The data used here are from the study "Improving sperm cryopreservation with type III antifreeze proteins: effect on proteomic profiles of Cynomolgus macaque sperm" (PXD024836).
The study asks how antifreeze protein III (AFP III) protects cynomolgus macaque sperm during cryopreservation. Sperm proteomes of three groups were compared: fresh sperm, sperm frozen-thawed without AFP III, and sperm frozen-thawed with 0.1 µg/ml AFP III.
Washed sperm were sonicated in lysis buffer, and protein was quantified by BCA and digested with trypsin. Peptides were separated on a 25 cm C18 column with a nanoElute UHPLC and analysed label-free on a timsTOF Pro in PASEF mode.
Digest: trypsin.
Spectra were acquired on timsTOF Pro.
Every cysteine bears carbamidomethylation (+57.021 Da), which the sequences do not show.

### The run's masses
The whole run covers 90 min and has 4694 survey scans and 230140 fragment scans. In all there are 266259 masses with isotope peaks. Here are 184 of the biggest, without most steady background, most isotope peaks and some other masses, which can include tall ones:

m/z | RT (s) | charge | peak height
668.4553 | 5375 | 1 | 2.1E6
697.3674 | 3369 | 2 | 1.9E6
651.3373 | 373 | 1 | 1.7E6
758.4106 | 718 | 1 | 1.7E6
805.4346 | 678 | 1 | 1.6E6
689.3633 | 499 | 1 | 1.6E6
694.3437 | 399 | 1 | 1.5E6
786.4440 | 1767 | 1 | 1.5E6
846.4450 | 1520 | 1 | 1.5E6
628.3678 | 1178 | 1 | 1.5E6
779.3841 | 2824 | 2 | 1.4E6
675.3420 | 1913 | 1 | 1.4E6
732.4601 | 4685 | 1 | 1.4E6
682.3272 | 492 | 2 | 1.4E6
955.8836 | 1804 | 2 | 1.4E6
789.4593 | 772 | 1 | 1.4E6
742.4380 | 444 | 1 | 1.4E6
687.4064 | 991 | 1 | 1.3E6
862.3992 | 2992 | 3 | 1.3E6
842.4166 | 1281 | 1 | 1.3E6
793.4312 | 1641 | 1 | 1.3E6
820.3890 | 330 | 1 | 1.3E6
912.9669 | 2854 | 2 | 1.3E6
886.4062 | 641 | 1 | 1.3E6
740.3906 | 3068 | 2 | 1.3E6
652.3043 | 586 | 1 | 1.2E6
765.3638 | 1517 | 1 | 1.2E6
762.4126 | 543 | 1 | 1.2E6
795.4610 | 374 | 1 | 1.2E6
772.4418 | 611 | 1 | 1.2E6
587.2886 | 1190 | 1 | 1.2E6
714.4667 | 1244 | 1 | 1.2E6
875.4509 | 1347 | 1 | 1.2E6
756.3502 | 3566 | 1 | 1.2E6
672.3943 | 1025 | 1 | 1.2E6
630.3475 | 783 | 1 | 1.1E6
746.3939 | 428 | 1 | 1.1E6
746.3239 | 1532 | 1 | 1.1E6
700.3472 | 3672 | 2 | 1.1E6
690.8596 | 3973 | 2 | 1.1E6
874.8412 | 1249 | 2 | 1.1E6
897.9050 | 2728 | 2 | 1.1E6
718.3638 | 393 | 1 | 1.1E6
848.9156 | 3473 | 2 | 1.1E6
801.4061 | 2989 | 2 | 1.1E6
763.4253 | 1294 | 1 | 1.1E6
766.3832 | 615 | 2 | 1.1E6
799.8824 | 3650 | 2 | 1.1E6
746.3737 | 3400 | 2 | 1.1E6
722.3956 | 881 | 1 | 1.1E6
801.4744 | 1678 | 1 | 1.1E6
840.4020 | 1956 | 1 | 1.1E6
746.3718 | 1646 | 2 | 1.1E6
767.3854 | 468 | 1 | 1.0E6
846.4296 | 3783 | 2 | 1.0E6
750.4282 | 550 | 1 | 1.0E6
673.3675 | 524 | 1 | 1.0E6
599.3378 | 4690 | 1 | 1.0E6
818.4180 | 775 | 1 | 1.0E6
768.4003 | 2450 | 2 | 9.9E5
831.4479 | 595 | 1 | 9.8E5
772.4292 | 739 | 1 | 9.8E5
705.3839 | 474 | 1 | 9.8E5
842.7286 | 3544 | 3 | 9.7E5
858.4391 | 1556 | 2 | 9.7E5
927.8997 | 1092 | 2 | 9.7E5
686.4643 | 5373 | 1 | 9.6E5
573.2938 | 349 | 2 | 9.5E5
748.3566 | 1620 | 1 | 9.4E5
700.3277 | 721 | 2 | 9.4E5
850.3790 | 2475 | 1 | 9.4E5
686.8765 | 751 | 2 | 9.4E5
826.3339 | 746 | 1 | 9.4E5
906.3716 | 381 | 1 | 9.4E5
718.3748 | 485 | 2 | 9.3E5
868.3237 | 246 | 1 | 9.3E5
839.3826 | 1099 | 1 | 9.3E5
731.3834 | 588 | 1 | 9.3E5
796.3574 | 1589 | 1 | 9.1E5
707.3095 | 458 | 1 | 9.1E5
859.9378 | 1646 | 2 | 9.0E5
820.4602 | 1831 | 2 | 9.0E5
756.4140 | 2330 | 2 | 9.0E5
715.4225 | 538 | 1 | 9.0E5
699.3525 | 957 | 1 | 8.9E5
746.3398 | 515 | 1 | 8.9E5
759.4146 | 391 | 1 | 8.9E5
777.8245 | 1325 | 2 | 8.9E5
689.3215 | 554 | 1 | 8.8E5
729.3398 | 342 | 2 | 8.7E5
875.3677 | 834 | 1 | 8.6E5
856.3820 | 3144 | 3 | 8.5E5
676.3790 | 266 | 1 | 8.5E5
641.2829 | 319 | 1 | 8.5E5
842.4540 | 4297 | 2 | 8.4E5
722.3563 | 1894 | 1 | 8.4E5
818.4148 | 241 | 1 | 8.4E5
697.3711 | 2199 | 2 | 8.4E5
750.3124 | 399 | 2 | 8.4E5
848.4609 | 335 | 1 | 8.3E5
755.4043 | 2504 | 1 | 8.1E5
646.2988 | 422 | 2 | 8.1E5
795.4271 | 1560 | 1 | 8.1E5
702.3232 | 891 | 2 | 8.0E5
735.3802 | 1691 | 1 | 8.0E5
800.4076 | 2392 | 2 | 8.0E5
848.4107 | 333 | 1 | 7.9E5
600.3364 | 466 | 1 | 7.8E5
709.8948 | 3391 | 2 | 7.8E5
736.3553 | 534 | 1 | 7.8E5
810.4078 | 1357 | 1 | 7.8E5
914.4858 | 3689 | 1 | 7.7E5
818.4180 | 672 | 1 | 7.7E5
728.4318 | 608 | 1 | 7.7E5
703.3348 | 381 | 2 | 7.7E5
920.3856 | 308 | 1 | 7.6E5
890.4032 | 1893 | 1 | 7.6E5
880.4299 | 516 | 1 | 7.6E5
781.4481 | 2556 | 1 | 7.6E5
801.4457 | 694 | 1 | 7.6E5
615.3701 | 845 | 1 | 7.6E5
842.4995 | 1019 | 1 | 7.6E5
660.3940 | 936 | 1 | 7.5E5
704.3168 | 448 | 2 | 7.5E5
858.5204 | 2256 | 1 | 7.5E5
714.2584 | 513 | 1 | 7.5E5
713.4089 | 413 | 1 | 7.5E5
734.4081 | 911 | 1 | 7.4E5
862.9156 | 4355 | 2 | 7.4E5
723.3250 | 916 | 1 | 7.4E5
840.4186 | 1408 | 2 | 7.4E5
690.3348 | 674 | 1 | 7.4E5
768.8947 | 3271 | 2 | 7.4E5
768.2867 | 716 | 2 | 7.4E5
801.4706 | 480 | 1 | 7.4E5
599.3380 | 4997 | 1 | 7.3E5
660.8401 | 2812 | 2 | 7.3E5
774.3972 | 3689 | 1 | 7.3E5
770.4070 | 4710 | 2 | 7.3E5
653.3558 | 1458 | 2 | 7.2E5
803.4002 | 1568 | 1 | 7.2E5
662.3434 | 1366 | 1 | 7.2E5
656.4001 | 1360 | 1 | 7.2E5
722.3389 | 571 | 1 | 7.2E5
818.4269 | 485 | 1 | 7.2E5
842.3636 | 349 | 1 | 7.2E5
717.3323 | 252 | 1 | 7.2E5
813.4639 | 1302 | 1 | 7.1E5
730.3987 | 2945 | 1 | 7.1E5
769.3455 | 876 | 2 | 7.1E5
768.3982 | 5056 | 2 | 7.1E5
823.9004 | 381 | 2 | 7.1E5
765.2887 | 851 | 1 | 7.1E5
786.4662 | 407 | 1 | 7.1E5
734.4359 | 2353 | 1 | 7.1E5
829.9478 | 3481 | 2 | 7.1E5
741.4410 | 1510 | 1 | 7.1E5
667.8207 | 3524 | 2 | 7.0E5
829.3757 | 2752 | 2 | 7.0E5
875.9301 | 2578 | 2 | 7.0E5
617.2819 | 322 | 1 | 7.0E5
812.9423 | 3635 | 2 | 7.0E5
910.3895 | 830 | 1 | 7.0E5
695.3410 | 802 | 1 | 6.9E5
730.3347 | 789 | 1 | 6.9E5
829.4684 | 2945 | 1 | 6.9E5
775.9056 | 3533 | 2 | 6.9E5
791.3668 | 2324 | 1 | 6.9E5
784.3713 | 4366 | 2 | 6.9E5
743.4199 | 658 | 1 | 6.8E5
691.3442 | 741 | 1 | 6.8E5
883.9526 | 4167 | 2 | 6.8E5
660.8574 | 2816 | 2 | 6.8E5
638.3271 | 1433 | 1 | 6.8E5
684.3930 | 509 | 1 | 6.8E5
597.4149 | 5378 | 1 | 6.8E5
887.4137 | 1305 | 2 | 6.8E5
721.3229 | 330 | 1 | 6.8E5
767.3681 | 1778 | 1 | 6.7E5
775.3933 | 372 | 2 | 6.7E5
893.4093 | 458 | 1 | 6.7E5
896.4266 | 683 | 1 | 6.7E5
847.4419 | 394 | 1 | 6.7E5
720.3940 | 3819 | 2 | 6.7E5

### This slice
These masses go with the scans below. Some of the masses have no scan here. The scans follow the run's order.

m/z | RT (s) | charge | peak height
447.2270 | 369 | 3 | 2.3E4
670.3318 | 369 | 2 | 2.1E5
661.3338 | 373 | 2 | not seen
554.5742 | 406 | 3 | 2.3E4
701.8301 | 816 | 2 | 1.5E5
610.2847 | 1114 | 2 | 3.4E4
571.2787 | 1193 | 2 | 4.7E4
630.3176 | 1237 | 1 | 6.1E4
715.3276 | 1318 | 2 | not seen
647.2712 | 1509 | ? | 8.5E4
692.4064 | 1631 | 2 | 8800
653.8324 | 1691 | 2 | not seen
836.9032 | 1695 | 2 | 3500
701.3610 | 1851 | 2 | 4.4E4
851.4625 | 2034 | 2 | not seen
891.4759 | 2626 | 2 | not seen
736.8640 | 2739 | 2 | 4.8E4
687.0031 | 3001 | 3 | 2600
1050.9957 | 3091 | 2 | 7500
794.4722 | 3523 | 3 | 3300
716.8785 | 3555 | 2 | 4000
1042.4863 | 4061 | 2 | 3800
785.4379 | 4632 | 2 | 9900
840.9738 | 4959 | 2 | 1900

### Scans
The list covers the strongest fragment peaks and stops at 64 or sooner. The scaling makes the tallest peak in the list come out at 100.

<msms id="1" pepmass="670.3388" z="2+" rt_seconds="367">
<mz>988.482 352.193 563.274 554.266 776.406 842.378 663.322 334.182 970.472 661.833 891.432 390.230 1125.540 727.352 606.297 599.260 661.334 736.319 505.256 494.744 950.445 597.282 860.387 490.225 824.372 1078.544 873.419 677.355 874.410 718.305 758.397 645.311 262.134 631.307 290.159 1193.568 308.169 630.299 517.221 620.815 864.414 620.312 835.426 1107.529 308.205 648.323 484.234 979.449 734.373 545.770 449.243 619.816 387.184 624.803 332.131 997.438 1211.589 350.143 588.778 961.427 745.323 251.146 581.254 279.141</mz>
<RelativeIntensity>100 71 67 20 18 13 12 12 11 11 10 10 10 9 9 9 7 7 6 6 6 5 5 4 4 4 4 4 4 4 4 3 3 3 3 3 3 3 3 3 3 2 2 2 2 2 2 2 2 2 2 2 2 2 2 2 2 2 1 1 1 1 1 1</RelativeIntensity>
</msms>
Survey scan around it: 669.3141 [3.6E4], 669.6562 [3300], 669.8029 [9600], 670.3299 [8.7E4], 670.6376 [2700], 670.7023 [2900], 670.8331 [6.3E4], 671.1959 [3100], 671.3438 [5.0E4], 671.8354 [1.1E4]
Sequence: TLHPDLGTDKDK
P(correct): 99%
Marked peaks: y2 (262.134), y3 (390.230), y4 (505.256), y5 (606.297), y6 (663.322), y7 (776.406), y8 (891.432), y9 (988.482), y9^2 (494.744), y10 (1125.540), y10^2 (563.274), y11^2 (619.816), b3 (352.193), b4 (449.243), b6 (677.355), b7 (734.373), b8 (835.426), b9 (950.445), b10 (1078.544), b11 (1193.568), b11^2 (597.282), y6-18 (645.311), y7-18 (758.397), y8-18 (873.419), y8-17 (874.410), y9-18 (970.472), y10-18 (1107.529), y10-18^2 (554.266), b3-18 (334.182), b11-17^2 (588.778), prec-18^2 (661.334), internal LH (251.146), internal HPD (350.143), internal DLGT (387.184), internal PDLGT (484.234), internal PDLGTD (599.260), y11^2 13C (620.312), y11^2 13C2 (620.815), prec-18^2 13C (661.833)

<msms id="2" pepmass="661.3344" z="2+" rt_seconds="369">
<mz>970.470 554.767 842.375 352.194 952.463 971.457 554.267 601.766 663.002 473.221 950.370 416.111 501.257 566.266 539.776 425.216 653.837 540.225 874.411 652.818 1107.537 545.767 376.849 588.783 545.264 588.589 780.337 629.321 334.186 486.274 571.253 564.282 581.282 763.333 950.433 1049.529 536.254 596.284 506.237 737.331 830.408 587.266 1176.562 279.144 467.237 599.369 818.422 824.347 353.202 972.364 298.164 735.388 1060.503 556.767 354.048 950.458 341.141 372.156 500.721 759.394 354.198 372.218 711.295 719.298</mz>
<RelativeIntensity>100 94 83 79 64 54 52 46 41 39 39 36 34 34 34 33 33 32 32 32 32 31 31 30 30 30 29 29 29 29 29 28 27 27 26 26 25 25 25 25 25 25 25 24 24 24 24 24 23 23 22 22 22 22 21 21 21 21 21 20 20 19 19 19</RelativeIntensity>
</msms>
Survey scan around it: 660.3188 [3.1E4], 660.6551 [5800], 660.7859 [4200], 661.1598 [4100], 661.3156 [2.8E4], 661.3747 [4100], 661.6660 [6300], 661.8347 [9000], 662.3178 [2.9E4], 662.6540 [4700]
Sequence: TLHPDLGTDKD(-h2o)K
P(correct): 30%
Competing matches: something unlisted (prob. 70%)
Marked peaks: y3 (372.218), y9 (970.470), y10 (1107.537), y10^2 (554.267), b3 (352.194), b5 (564.282), b9 (950.458), b10^2 (539.776), y9-18 (952.463), y10-18^2 (545.264), y10-17^2 (545.767), b3-18 (334.186), prec-17^2 (652.818), internal DKD(-h2o) (341.141)

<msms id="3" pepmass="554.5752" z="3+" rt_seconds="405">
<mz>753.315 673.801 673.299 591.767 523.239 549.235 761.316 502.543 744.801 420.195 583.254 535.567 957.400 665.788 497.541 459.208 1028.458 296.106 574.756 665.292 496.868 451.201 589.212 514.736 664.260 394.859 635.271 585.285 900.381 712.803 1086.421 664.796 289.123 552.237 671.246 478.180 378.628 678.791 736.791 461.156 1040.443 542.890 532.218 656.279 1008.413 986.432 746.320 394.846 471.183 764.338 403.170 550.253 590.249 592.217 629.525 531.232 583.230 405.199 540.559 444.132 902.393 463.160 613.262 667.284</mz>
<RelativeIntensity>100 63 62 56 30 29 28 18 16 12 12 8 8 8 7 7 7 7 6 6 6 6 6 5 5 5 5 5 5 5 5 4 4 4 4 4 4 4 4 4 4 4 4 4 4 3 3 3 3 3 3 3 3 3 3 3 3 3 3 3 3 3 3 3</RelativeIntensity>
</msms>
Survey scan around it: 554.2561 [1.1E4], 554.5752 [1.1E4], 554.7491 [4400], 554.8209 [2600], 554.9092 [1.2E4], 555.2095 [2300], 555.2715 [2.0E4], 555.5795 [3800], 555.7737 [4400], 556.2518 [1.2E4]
Sequence: GVCYHQRPDENMR
P(correct): 99%
Marked peaks: y3 (420.195), y4 (549.235), y5 (664.260), y6 (761.316), y7^2 (459.208), y8^2 (523.239), y9^2 (591.767), y10^2 (673.299), y11^2 (753.315), y11^3 (502.543), y12^3 (535.567), b7^2 (451.201), b11^2 (678.791), y3-17 (403.170), y4-18 (531.232), y4-17 (532.218), y7-17 (900.381), y8-17 (1028.458), y8-17^2 (514.736), y9-17^2 (583.254), y10-17^2 (664.796), y11-17^2 (744.801), internal CYH (461.156), internal YHQR (585.285), internal CYHQ (589.212), y10-17^2 13C (665.292), y10-17^2 13C2 (665.788), y10^2 13C (673.801)

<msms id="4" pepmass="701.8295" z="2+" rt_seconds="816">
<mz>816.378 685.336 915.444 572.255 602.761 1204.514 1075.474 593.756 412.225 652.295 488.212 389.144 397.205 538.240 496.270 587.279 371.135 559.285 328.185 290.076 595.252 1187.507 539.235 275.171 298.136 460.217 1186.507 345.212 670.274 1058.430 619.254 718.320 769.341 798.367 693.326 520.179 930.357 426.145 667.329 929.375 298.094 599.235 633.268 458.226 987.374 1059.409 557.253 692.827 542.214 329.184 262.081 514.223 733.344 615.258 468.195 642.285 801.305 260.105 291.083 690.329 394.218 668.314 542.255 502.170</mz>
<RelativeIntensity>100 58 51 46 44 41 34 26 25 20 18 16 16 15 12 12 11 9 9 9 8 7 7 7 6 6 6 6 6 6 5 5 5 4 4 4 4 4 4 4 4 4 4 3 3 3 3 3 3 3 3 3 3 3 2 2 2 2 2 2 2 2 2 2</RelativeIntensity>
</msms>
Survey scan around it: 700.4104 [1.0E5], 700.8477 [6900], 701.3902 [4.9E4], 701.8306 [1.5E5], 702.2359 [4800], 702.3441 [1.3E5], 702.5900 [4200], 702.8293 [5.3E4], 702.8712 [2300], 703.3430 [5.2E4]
Sequence: VVECVMLCHGAK
P(correct): 99%
Marked peaks: y3 (275.171), y4 (412.225), y5 (572.255), y6 (685.336), y7 (816.378), y8 (915.444), y8^2 (458.226), y9 (1075.474), y9^2 (538.240), y10 (1204.514), y10^2 (602.761), y11^2 (652.295), b3 (328.185), b4 (488.212), b5 (587.279), b6 (718.320), y4-18 (394.218), y6-17 (668.314), y10-18 (1186.507), y10-18^2 (593.756), a4 (460.217), a5 (559.285), a6 (690.329), prec-18^2 (692.827), internal CV (260.105), internal EC-28 (262.081), internal EC (290.076), internal CH (298.094), internal VEC-18 (371.135), internal VEC (389.144), internal LCHG (468.195), internal MLCH (542.214), prec-18^2 13C (693.326), y10-18 13C (1187.507)

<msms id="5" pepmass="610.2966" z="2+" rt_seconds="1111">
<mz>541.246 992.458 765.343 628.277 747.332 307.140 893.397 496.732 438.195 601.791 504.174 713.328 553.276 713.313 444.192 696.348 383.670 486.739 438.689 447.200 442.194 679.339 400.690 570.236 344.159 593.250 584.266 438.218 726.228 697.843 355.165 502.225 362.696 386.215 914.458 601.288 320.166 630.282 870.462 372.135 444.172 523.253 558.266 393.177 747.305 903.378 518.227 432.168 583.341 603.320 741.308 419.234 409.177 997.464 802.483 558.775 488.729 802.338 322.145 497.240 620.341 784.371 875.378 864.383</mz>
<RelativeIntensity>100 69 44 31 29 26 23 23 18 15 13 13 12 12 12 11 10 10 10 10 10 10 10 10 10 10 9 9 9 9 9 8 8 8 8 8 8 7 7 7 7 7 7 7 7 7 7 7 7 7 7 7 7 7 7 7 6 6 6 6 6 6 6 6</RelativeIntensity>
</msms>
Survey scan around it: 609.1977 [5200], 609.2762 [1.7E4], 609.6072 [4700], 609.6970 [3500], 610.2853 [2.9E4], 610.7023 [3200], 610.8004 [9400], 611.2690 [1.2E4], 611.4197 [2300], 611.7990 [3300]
Sequence: NIVQHSPHCK
P(correct): 99%
Marked peaks: y2 (307.140), y3 (444.192), y4 (541.246), y5 (628.277), y6 (765.343), y7 (893.397), y7^2 (447.200), y8 (992.458), y8^2 (496.732), y9^2 (553.276), b6 (679.339), y6-18 (747.332), y7-18 (875.378), y7-18^2 (438.195), y7-17^2 (438.689), prec-18^2 (601.288), prec-17^2 (601.791), internal HSP (322.145)

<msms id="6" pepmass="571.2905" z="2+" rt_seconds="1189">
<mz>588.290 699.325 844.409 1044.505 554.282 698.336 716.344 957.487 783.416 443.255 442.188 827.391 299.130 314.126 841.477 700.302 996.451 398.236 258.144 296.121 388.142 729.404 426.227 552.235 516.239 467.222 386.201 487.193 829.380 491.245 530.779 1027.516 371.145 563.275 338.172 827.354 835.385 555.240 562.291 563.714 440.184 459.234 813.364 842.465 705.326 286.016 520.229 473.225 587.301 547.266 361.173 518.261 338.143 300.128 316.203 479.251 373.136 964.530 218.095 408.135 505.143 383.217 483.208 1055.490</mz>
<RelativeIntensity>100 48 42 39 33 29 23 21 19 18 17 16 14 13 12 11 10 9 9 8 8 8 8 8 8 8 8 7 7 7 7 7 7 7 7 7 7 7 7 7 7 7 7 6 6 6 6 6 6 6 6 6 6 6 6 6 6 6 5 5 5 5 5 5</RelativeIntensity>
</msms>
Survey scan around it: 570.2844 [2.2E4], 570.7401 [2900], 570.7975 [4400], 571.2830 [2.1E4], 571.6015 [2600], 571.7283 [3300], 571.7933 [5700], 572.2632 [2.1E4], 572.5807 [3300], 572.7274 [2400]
Sequence: PSLQQPSEQK
P(correct): 99%
Marked peaks: y4 (491.245), y5 (588.290), y6 (716.344), y7 (844.409), y8 (957.487), y8^2 (479.251), y9 (1044.505), b4 (426.227), b5 (554.282), y2-17 (258.144), y3-18 (386.201), y4-18 (473.225), y6-18 (698.336), y6-17 (699.325), y7-17 (827.391), y9-17 (1027.516), a4 (398.236), prec-18^2 (562.291), internal QPSE (442.188)

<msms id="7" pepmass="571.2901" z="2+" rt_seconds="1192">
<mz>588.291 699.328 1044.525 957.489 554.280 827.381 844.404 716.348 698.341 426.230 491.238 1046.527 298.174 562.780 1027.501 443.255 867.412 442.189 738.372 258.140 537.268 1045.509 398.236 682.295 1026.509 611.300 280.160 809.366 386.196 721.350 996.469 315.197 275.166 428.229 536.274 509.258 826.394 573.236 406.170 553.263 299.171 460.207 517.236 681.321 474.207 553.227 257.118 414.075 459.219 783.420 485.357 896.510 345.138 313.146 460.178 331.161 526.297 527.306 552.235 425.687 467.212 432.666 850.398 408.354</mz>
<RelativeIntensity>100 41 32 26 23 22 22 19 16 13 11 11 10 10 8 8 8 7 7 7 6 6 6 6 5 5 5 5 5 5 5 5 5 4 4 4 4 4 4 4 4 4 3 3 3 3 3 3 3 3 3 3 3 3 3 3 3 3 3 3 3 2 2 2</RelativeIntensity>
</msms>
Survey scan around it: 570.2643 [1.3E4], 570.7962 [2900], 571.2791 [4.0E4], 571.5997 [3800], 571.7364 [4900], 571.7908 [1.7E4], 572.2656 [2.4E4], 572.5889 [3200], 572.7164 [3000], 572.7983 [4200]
The same precursor as scan 6 and at about the same time. The peaks in common include that scan's b4, b5, y4, y5, y6, y7, y8 and y9.
Sequence: PSLQQPSEQK
P(correct): 99%
Marked peaks: y2 (275.166), y4 (491.238), y5 (588.291), y6 (716.348), y7 (844.404), y8 (957.489), y9 (1044.525), b3 (298.174), b4 (426.230), b5 (554.280), b7 (738.372), b8 (867.412), y2-17 (258.140), y3-18 (386.196), y4-17 (474.207), y6-18 (698.341), y6-17 (699.328), y7-18 (826.394), y7-17 (827.381), y9-18 (1026.509), y9-17 (1027.501), b3-18 (280.160), b5-18 (536.274), b5-17 (537.268), b7-17 (721.350), b8-17 (850.398), a4 (398.236), a5 (526.297), prec-17^2 (562.780), internal QPS (313.146), internal SEQ (345.138), internal QPSE (442.189)

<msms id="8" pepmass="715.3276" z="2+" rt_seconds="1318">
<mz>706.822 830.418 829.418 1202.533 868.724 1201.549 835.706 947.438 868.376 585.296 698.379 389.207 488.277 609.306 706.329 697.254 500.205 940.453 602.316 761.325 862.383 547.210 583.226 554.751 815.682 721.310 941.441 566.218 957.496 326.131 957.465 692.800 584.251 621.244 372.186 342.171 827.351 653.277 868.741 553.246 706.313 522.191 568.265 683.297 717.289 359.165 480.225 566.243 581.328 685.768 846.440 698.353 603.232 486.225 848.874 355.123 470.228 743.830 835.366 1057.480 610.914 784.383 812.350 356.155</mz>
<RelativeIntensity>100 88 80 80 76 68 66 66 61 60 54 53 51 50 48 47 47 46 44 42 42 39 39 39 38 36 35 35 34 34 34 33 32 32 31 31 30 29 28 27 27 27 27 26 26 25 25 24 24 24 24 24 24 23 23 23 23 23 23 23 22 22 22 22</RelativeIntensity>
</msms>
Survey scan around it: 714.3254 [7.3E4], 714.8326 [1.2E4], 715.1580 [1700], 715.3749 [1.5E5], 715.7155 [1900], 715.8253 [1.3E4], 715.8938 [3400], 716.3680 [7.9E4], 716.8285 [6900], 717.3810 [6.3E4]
Sequence: no reliable match

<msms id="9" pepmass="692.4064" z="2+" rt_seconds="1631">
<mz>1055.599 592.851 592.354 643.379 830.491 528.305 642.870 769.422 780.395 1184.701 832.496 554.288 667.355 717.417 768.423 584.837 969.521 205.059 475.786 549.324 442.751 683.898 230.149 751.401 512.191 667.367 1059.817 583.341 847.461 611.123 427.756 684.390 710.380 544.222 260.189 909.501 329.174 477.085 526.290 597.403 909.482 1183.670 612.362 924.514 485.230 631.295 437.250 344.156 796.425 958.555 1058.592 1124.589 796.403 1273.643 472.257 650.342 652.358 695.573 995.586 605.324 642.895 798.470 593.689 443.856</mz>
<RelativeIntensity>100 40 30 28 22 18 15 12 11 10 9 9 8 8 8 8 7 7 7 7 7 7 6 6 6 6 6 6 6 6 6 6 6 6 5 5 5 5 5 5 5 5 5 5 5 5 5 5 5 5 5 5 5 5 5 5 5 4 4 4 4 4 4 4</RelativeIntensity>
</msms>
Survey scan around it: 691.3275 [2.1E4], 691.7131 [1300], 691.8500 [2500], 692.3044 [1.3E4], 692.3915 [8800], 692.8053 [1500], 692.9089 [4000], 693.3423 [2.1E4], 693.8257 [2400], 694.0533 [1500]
Sequence: VTKPQTNLLELK
P(correct): 99%
Marked peaks: y7 (830.491), y8 (958.555), y9 (1055.599), y9^2 (528.305), y10^2 (592.354), y11^2 (642.870), b7 (769.422), b9 (995.586), y5-18 (597.403), y10-18^2 (583.341), b7-18 (751.401), prec-17^2 (683.898), internal QTN (344.156), internal PQTNL (554.288), y10^2 13C (592.851)

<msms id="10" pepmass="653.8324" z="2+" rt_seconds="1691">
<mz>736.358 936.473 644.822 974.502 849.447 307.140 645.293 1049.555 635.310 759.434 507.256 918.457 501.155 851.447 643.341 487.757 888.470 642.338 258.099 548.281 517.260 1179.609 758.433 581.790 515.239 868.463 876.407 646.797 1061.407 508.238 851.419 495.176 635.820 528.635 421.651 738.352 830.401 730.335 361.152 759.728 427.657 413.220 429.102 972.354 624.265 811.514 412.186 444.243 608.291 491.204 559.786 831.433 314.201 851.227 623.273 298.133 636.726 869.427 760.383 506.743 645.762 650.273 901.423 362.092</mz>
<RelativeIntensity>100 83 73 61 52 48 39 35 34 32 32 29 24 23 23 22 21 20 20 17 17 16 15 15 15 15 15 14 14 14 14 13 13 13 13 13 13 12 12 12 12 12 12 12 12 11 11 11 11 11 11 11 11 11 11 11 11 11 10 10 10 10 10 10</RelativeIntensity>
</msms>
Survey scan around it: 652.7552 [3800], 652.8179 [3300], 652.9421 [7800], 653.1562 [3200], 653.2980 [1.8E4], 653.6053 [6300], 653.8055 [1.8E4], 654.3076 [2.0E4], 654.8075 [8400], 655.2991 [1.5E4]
Sequence: QELSITQSLCK
P(correct): 99%
Marked peaks: y2 (307.140), y4 (507.256), y5 (635.310), y6 (736.358), y7 (849.447), y8 (936.473), y9 (1049.555), y7-18 (831.433), y8-18 (918.457), b8-18 (869.427), prec-18^2 (644.822), internal SLC (361.152)

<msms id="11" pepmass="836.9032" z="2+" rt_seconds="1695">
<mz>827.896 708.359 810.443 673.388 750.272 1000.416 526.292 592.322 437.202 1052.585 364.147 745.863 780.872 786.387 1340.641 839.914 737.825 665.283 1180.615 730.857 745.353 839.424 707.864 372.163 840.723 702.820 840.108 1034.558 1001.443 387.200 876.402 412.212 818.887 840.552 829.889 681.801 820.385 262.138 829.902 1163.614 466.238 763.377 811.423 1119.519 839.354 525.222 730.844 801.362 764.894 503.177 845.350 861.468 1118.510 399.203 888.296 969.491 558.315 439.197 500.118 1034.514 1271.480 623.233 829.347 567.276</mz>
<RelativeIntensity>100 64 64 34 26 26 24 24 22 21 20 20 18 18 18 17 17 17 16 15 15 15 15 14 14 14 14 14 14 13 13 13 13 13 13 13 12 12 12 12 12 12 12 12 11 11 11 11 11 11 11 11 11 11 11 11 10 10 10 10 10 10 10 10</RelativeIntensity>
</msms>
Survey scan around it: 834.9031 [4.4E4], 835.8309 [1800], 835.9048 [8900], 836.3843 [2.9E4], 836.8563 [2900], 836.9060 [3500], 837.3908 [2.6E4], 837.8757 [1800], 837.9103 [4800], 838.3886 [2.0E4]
Sequence: EEYAEQLHVQLADK
P(correct): 99%
Marked peaks: y2 (262.138), y6 (673.388), y7 (810.443), y9^2 (526.292), y10 (1180.615), y12^2 (707.864), b11 (1340.641), y9-17 (1034.558), y13-18^2 (763.377), prec-18^2 (827.896), internal EYA (364.147)

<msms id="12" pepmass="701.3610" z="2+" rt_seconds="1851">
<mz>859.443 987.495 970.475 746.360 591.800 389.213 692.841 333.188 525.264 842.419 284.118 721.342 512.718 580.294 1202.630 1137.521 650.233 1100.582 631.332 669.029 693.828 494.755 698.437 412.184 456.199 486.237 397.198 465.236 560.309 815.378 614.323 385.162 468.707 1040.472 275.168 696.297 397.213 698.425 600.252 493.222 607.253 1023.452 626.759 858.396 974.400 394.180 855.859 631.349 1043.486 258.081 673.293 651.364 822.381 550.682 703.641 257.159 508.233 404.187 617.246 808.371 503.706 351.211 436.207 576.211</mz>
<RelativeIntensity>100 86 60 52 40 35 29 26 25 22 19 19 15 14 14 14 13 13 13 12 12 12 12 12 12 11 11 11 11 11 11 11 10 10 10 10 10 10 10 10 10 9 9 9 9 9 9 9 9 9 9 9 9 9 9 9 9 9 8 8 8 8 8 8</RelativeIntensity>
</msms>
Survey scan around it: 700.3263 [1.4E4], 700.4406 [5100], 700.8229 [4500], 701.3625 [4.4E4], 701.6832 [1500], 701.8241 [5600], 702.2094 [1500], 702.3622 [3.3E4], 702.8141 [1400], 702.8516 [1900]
Sequence: EATIQLDELNQK
P(correct): 99%
Marked peaks: y2 (275.168), y3 (389.213), y5 (631.332), y6 (746.360), y7 (859.443), y8 (987.495), y9 (1100.582), y2-18 (257.159), y7-17 (842.419), y8-17 (970.475), b3-18 (284.118), b5-18 (525.264), prec-17^2 (692.841)

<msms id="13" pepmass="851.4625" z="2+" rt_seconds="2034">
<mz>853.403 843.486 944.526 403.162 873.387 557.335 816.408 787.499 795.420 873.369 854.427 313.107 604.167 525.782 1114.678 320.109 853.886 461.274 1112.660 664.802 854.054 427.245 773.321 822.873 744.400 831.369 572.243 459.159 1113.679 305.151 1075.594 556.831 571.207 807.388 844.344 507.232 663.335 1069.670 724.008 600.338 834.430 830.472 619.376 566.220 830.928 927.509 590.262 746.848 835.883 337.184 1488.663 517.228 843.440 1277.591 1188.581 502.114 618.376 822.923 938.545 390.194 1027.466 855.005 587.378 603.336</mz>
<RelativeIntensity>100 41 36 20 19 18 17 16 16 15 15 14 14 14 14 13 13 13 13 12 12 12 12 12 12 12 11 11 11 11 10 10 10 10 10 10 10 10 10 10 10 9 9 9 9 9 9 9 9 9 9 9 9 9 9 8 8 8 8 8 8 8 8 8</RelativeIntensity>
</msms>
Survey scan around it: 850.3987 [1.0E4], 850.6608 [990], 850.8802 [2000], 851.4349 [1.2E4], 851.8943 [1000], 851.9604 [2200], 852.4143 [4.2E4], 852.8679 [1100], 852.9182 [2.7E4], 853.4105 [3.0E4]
Sequence: ITGCASPGK(carb)TVTIVVR
P(correct): 35%
Competing matches: something unlisted (prob. 65%)
Marked peaks: y5 (587.378), y7 (787.499), y10 (1112.660), y10^2 (556.831), y14^2 (744.400), b6 (590.262), b6-18 (572.243)

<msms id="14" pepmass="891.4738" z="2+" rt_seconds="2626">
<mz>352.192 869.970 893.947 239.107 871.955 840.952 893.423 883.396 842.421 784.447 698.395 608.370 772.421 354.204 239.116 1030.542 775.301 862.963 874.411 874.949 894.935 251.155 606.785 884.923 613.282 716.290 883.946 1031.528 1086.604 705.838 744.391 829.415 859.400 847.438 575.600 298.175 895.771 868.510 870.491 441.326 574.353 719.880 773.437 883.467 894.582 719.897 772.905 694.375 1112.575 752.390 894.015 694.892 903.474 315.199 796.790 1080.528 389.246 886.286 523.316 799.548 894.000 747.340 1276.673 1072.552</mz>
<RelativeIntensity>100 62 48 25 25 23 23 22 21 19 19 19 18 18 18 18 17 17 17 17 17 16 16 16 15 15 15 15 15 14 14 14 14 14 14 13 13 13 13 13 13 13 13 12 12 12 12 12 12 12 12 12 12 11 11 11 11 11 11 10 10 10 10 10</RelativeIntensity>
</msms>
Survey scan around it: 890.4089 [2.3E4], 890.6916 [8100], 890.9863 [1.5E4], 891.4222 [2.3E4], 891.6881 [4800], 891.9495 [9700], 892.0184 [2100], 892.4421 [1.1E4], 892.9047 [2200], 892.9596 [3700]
Sequence: THLPGFVEQAEALKAK(carb)
P(correct): 55%
Competing matches: THLPGFVEQAEALK(carb)AK (prob. 35%)
The peaks do not settle the modification site.
Marked peaks under the best match: y3 (389.246), y7 (773.437), y9 (1030.542), y11 (1276.673), y14^2 (772.421), y15^2 (840.952), b2 (239.116), b3 (352.192), b10 (1080.528), y10-17 (1112.575), b14-18^2 (752.390)

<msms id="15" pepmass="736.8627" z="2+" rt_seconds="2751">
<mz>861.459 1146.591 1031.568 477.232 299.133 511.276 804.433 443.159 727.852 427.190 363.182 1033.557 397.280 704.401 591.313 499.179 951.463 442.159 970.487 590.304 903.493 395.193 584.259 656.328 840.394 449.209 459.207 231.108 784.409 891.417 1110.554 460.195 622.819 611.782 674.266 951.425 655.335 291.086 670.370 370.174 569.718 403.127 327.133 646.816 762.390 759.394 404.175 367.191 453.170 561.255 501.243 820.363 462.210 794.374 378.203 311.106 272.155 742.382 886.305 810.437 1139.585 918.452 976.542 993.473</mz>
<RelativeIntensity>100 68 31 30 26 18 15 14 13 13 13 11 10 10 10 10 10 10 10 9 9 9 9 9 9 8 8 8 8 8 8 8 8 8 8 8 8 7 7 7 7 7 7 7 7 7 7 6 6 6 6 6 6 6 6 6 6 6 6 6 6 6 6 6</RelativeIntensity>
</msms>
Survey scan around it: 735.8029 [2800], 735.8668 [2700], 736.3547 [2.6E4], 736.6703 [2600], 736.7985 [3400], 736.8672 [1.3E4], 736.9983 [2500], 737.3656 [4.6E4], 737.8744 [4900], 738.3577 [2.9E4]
Sequence: YYDGLGTILNSEK
P(correct): 99%
Marked peaks: y3 (363.182), y4 (477.232), y5 (590.304), y7 (804.433), y8 (861.459), y10 (1031.568), y11 (1146.591), y12^2 (655.335), b2 (327.133), b3 (442.159), b4 (499.179), b10 (1110.554), y4-17 (460.195), y12-17^2 (646.816), a2 (299.133), prec-18^2 (727.852)

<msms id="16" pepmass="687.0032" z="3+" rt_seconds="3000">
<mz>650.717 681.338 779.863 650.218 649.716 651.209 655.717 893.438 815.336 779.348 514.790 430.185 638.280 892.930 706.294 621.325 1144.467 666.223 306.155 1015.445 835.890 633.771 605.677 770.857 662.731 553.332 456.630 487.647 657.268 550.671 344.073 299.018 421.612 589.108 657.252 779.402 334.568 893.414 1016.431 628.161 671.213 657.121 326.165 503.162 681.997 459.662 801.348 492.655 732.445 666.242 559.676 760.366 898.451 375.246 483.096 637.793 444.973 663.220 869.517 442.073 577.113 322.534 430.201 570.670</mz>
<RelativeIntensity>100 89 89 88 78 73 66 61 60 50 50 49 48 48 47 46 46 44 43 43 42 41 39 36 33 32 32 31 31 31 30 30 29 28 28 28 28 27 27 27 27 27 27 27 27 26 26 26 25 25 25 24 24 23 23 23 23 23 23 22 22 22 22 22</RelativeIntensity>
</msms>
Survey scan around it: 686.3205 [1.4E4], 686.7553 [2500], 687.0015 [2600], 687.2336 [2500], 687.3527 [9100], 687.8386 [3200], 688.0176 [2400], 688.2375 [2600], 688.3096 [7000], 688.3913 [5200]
Sequence: QFIILGDKEVDYDSNFR
P(correct): 90%
Marked peaks: y5 (638.280), y6 (801.348), y8 (1015.445), y9 (1144.467), y13^2 (779.348), y14^2 (835.890), y13-17^2 (770.857), b11-17^2 (621.325), b13-17^2 (760.366), prec-17^3 (681.338)

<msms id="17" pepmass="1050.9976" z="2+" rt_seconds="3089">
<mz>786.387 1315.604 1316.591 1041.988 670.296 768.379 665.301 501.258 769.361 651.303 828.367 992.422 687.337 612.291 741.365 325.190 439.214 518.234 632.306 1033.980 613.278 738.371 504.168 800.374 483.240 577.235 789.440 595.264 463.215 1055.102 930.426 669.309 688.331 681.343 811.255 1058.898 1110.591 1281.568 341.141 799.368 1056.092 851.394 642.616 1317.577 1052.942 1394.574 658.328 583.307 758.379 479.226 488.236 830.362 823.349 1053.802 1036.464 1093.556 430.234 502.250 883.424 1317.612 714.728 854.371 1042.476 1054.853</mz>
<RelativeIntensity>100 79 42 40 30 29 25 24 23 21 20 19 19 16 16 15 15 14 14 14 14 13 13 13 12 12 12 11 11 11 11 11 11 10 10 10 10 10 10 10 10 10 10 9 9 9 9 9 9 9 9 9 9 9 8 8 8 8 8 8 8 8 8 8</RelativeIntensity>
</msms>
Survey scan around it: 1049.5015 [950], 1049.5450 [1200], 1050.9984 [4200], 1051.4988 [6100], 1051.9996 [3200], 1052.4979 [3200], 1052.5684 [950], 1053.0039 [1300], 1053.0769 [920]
Sequence: QLSATEGVPQVYYFGPCGK
P(correct): 99%
Marked peaks: y5 (518.234), y6 (665.301), y7 (828.367), y11 (1315.604), y15^2 (851.394), y17^2 (930.426), b5 (501.258), b7 (687.337), b8 (786.387), b6-18 (612.291), b6-17 (613.278), b7-18 (669.309), b7-17 (670.296), b8-18 (768.379), b8-17 (769.361), b11-17 (1093.556), prec-18^2 (1041.988), prec-17^2 (1042.476)

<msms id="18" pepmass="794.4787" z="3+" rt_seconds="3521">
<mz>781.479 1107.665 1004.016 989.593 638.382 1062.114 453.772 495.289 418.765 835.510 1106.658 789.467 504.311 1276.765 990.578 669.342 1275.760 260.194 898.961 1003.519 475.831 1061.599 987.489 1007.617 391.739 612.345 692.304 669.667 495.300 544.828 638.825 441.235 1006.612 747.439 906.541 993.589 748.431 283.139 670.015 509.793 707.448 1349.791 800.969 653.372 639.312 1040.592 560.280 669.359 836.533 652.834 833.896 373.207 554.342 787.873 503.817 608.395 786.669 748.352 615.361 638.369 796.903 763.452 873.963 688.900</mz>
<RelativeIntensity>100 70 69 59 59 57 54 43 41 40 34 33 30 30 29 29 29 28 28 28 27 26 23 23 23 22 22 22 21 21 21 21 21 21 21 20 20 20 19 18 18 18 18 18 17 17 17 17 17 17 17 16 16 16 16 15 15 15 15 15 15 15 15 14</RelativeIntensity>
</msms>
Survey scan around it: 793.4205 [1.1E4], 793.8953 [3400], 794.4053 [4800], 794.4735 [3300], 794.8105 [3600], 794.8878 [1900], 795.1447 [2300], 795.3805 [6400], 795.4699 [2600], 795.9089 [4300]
Sequence: GALRPLVQATVPATPKPPVLDLK
P(correct): 99%
Marked peaks: y2 (260.194), y7 (781.479), y9 (1006.612), y9^2 (503.817), y10 (1107.665), y10^2 (554.342), y12 (1275.760), y12^2 (638.382), b5 (495.300), b6 (608.395), b7 (707.448), b8 (835.510), b9 (906.541), b9^2 (453.772), b10 (1007.617), b10^2 (504.311), b11 (1106.658), b16^2 (800.969), b21^2 (1061.599), y7-18 (763.452), y20-17^2 (1062.114), b10-18 (989.593), b10-17 (990.578), b10-18^2 (495.289), b11-18^2 (544.828), y12 13C (1276.765)

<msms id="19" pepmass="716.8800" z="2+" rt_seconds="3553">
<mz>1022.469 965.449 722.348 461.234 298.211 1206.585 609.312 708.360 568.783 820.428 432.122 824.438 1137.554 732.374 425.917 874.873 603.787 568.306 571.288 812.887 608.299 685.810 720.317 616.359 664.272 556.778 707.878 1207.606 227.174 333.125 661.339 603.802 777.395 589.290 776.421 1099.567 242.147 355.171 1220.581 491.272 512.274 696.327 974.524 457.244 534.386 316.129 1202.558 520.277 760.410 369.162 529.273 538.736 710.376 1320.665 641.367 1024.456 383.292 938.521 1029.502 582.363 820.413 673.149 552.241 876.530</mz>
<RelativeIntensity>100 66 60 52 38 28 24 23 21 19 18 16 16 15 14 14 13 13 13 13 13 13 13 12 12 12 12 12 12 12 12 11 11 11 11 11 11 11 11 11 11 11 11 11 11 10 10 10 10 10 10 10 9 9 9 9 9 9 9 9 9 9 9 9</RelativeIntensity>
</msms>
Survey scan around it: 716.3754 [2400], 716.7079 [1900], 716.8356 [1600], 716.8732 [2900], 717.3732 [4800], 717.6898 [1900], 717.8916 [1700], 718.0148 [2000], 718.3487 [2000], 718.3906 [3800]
Sequence: LLAIGGWNFGTQR
P(correct): 85%
Competing matches: something unlisted (prob. 15%)
Marked peaks: y4 (461.234), y5 (608.299), y6 (722.348), y8 (965.449), y9 (1022.469), y11 (1206.585), y11^2 (603.802), b2 (227.174), b3 (298.211), prec-18^2 (707.878), prec-17^2 (708.360), internal AIG (242.147)

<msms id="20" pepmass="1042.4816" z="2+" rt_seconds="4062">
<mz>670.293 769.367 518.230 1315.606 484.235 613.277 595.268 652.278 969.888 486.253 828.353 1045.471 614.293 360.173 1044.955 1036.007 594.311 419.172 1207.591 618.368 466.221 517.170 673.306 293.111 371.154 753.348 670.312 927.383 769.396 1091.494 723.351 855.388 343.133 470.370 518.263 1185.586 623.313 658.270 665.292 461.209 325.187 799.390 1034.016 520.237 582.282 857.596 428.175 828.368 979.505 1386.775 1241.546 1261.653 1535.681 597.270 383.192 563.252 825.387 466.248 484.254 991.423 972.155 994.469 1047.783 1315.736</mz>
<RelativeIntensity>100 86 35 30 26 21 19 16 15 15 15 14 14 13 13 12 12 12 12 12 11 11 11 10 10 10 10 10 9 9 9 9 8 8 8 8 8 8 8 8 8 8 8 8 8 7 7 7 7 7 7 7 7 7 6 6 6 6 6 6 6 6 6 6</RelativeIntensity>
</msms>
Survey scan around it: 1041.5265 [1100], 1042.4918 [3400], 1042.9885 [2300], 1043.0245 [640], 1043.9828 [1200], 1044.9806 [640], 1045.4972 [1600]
Against scan 17, the neutral mass is about 17.03 Da lighter. Recurring here: that scan's y5, y6, y7 and y11. Shifted by that mass: scan 17's b5 to 484.235, b7 to 670.312, b8 to 769.367.
Sequence: (pyro)-QLSATEGVPQVYYFGPCGK
P(correct): 99%
Marked peaks: y4 (461.209), y5 (518.230), y6 (665.292), y7 (828.368), y8 (991.423), y11 (1315.606), b4 (383.192), b5 (484.235), b6 (613.277), b7 (670.312), b8 (769.367), b10 (994.469), b5-18 (466.221), b6-18 (595.268), b7-18 (652.278), internal VPQ (325.187)

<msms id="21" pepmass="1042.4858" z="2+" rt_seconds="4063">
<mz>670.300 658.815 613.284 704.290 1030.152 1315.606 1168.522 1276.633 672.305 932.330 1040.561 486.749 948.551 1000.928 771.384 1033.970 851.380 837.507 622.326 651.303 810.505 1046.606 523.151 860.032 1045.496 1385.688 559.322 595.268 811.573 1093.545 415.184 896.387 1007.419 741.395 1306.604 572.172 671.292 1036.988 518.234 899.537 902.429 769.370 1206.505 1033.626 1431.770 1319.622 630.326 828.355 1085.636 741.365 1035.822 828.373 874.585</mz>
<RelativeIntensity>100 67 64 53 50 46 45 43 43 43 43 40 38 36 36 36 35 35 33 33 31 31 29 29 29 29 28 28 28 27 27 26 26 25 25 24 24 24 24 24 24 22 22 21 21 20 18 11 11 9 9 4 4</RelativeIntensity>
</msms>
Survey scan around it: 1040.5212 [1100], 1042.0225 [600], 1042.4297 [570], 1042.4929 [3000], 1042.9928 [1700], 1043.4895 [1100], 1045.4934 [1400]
The same precursor as scan 20 and at about the same time. Recurring here: scan 20's b6, b7, b8, y5, y7 and y11.
Sequence: (pyro)-QLSATEGVPQVYYFGPCGK
P(correct): 90%
Marked peaks: y5 (518.234), y7 (828.373), y11 (1315.606), b6 (613.284), b7 (670.300), b8 (769.370), b11 (1093.545), b6-18 (595.268), prec-17^2 (1033.970)

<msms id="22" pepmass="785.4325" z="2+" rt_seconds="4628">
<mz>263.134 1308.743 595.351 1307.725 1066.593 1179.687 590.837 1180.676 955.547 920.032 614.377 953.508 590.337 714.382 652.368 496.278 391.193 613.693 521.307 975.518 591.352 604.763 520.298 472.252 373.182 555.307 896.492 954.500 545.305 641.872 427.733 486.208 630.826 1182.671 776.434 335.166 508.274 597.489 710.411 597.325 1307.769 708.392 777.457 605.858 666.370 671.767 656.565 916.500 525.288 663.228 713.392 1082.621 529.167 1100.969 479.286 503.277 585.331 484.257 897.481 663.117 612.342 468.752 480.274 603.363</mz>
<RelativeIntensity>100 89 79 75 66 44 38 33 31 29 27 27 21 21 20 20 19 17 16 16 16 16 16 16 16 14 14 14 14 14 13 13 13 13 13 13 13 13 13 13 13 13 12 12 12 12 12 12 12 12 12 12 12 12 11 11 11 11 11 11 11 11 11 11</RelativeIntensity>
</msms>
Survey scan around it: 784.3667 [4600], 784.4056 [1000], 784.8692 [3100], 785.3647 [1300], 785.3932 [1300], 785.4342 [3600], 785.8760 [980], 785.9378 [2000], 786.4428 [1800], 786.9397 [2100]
Sequence: KGPNVVGPFGLLQPF
P(correct): 99%
Marked peaks: y2 (263.134), y3 (391.193), y9 (975.518), b5 (496.278), b6 (595.351), b7 (652.368), b9 (896.492), b10 (953.508), b11 (1066.593), b12 (1179.687), b12^2 (590.337), b13 (1307.725), y3-18 (373.182), b10-17^2 (468.752), b11-17^2 (525.288), prec-18^2 (776.434)

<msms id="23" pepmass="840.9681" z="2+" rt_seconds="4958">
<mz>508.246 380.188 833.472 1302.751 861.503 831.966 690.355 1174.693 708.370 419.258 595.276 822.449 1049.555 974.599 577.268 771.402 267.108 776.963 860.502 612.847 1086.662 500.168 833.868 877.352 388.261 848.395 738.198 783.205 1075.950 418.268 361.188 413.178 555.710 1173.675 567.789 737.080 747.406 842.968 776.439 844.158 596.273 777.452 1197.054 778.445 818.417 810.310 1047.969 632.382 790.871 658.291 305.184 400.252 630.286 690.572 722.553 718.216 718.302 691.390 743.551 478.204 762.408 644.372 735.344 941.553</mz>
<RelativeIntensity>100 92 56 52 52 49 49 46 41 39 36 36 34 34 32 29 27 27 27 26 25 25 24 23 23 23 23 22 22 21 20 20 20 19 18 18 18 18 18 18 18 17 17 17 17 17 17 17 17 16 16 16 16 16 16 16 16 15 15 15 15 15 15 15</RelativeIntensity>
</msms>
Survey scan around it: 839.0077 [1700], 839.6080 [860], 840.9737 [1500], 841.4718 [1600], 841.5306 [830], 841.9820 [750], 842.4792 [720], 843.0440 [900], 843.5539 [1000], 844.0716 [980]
Sequence: (ac)-SHLQSLLLDTLLGTK
P(correct): 99%
Marked peaks: y3 (305.184), y4 (418.268), y6 (632.382), y7 (747.406), y8 (860.502), y10 (1086.662), y14^2 (776.439), b2 (267.108), b3 (380.188), b4 (508.246), b5 (595.276), b6 (708.370), b9 (1049.555), y4-18 (400.252), b5-18 (577.268), b6-18 (690.355), prec-18^2 (831.966)

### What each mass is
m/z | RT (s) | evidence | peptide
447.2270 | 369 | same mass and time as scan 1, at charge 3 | TLHPDLGTDKDK
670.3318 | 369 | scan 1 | TLHPDLGTDKDK
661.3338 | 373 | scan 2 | TLHPDLGTDKD(-h2o)K (only a guess)
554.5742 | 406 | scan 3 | GVCYHQRPDENMR
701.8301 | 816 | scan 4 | VVECVMLCHGAK
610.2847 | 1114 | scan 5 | NIVQHSPHCK
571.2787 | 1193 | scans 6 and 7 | PSLQQPSEQK
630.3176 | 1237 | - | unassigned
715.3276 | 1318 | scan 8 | unassigned
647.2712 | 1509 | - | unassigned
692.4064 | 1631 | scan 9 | VTKPQTNLLELK
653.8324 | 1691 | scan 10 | QELSITQSLCK
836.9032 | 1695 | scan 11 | EEYAEQLHVQLADK
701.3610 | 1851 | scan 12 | EATIQLDELNQK
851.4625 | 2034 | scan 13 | ITGCASPGK(carb)TVTIVVR (only a guess)
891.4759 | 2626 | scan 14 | THLPGFVEQAEALKAK(carb) (site uncertain)
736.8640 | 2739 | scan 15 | YYDGLGTILNSEK
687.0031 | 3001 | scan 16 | QFIILGDKEVDYDSNFR
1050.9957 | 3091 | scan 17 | QLSATEGVPQVYYFGPCGK
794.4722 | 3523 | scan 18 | GALRPLVQATVPATPKPPVLDLK
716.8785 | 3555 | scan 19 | LLAIGGWNFGTQR
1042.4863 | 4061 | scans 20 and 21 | (pyro)-QLSATEGVPQVYYFGPCGK
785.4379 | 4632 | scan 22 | KGPNVVGPFGLLQPF
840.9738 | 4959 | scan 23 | (ac)-SHLQSLLLDTLLGTK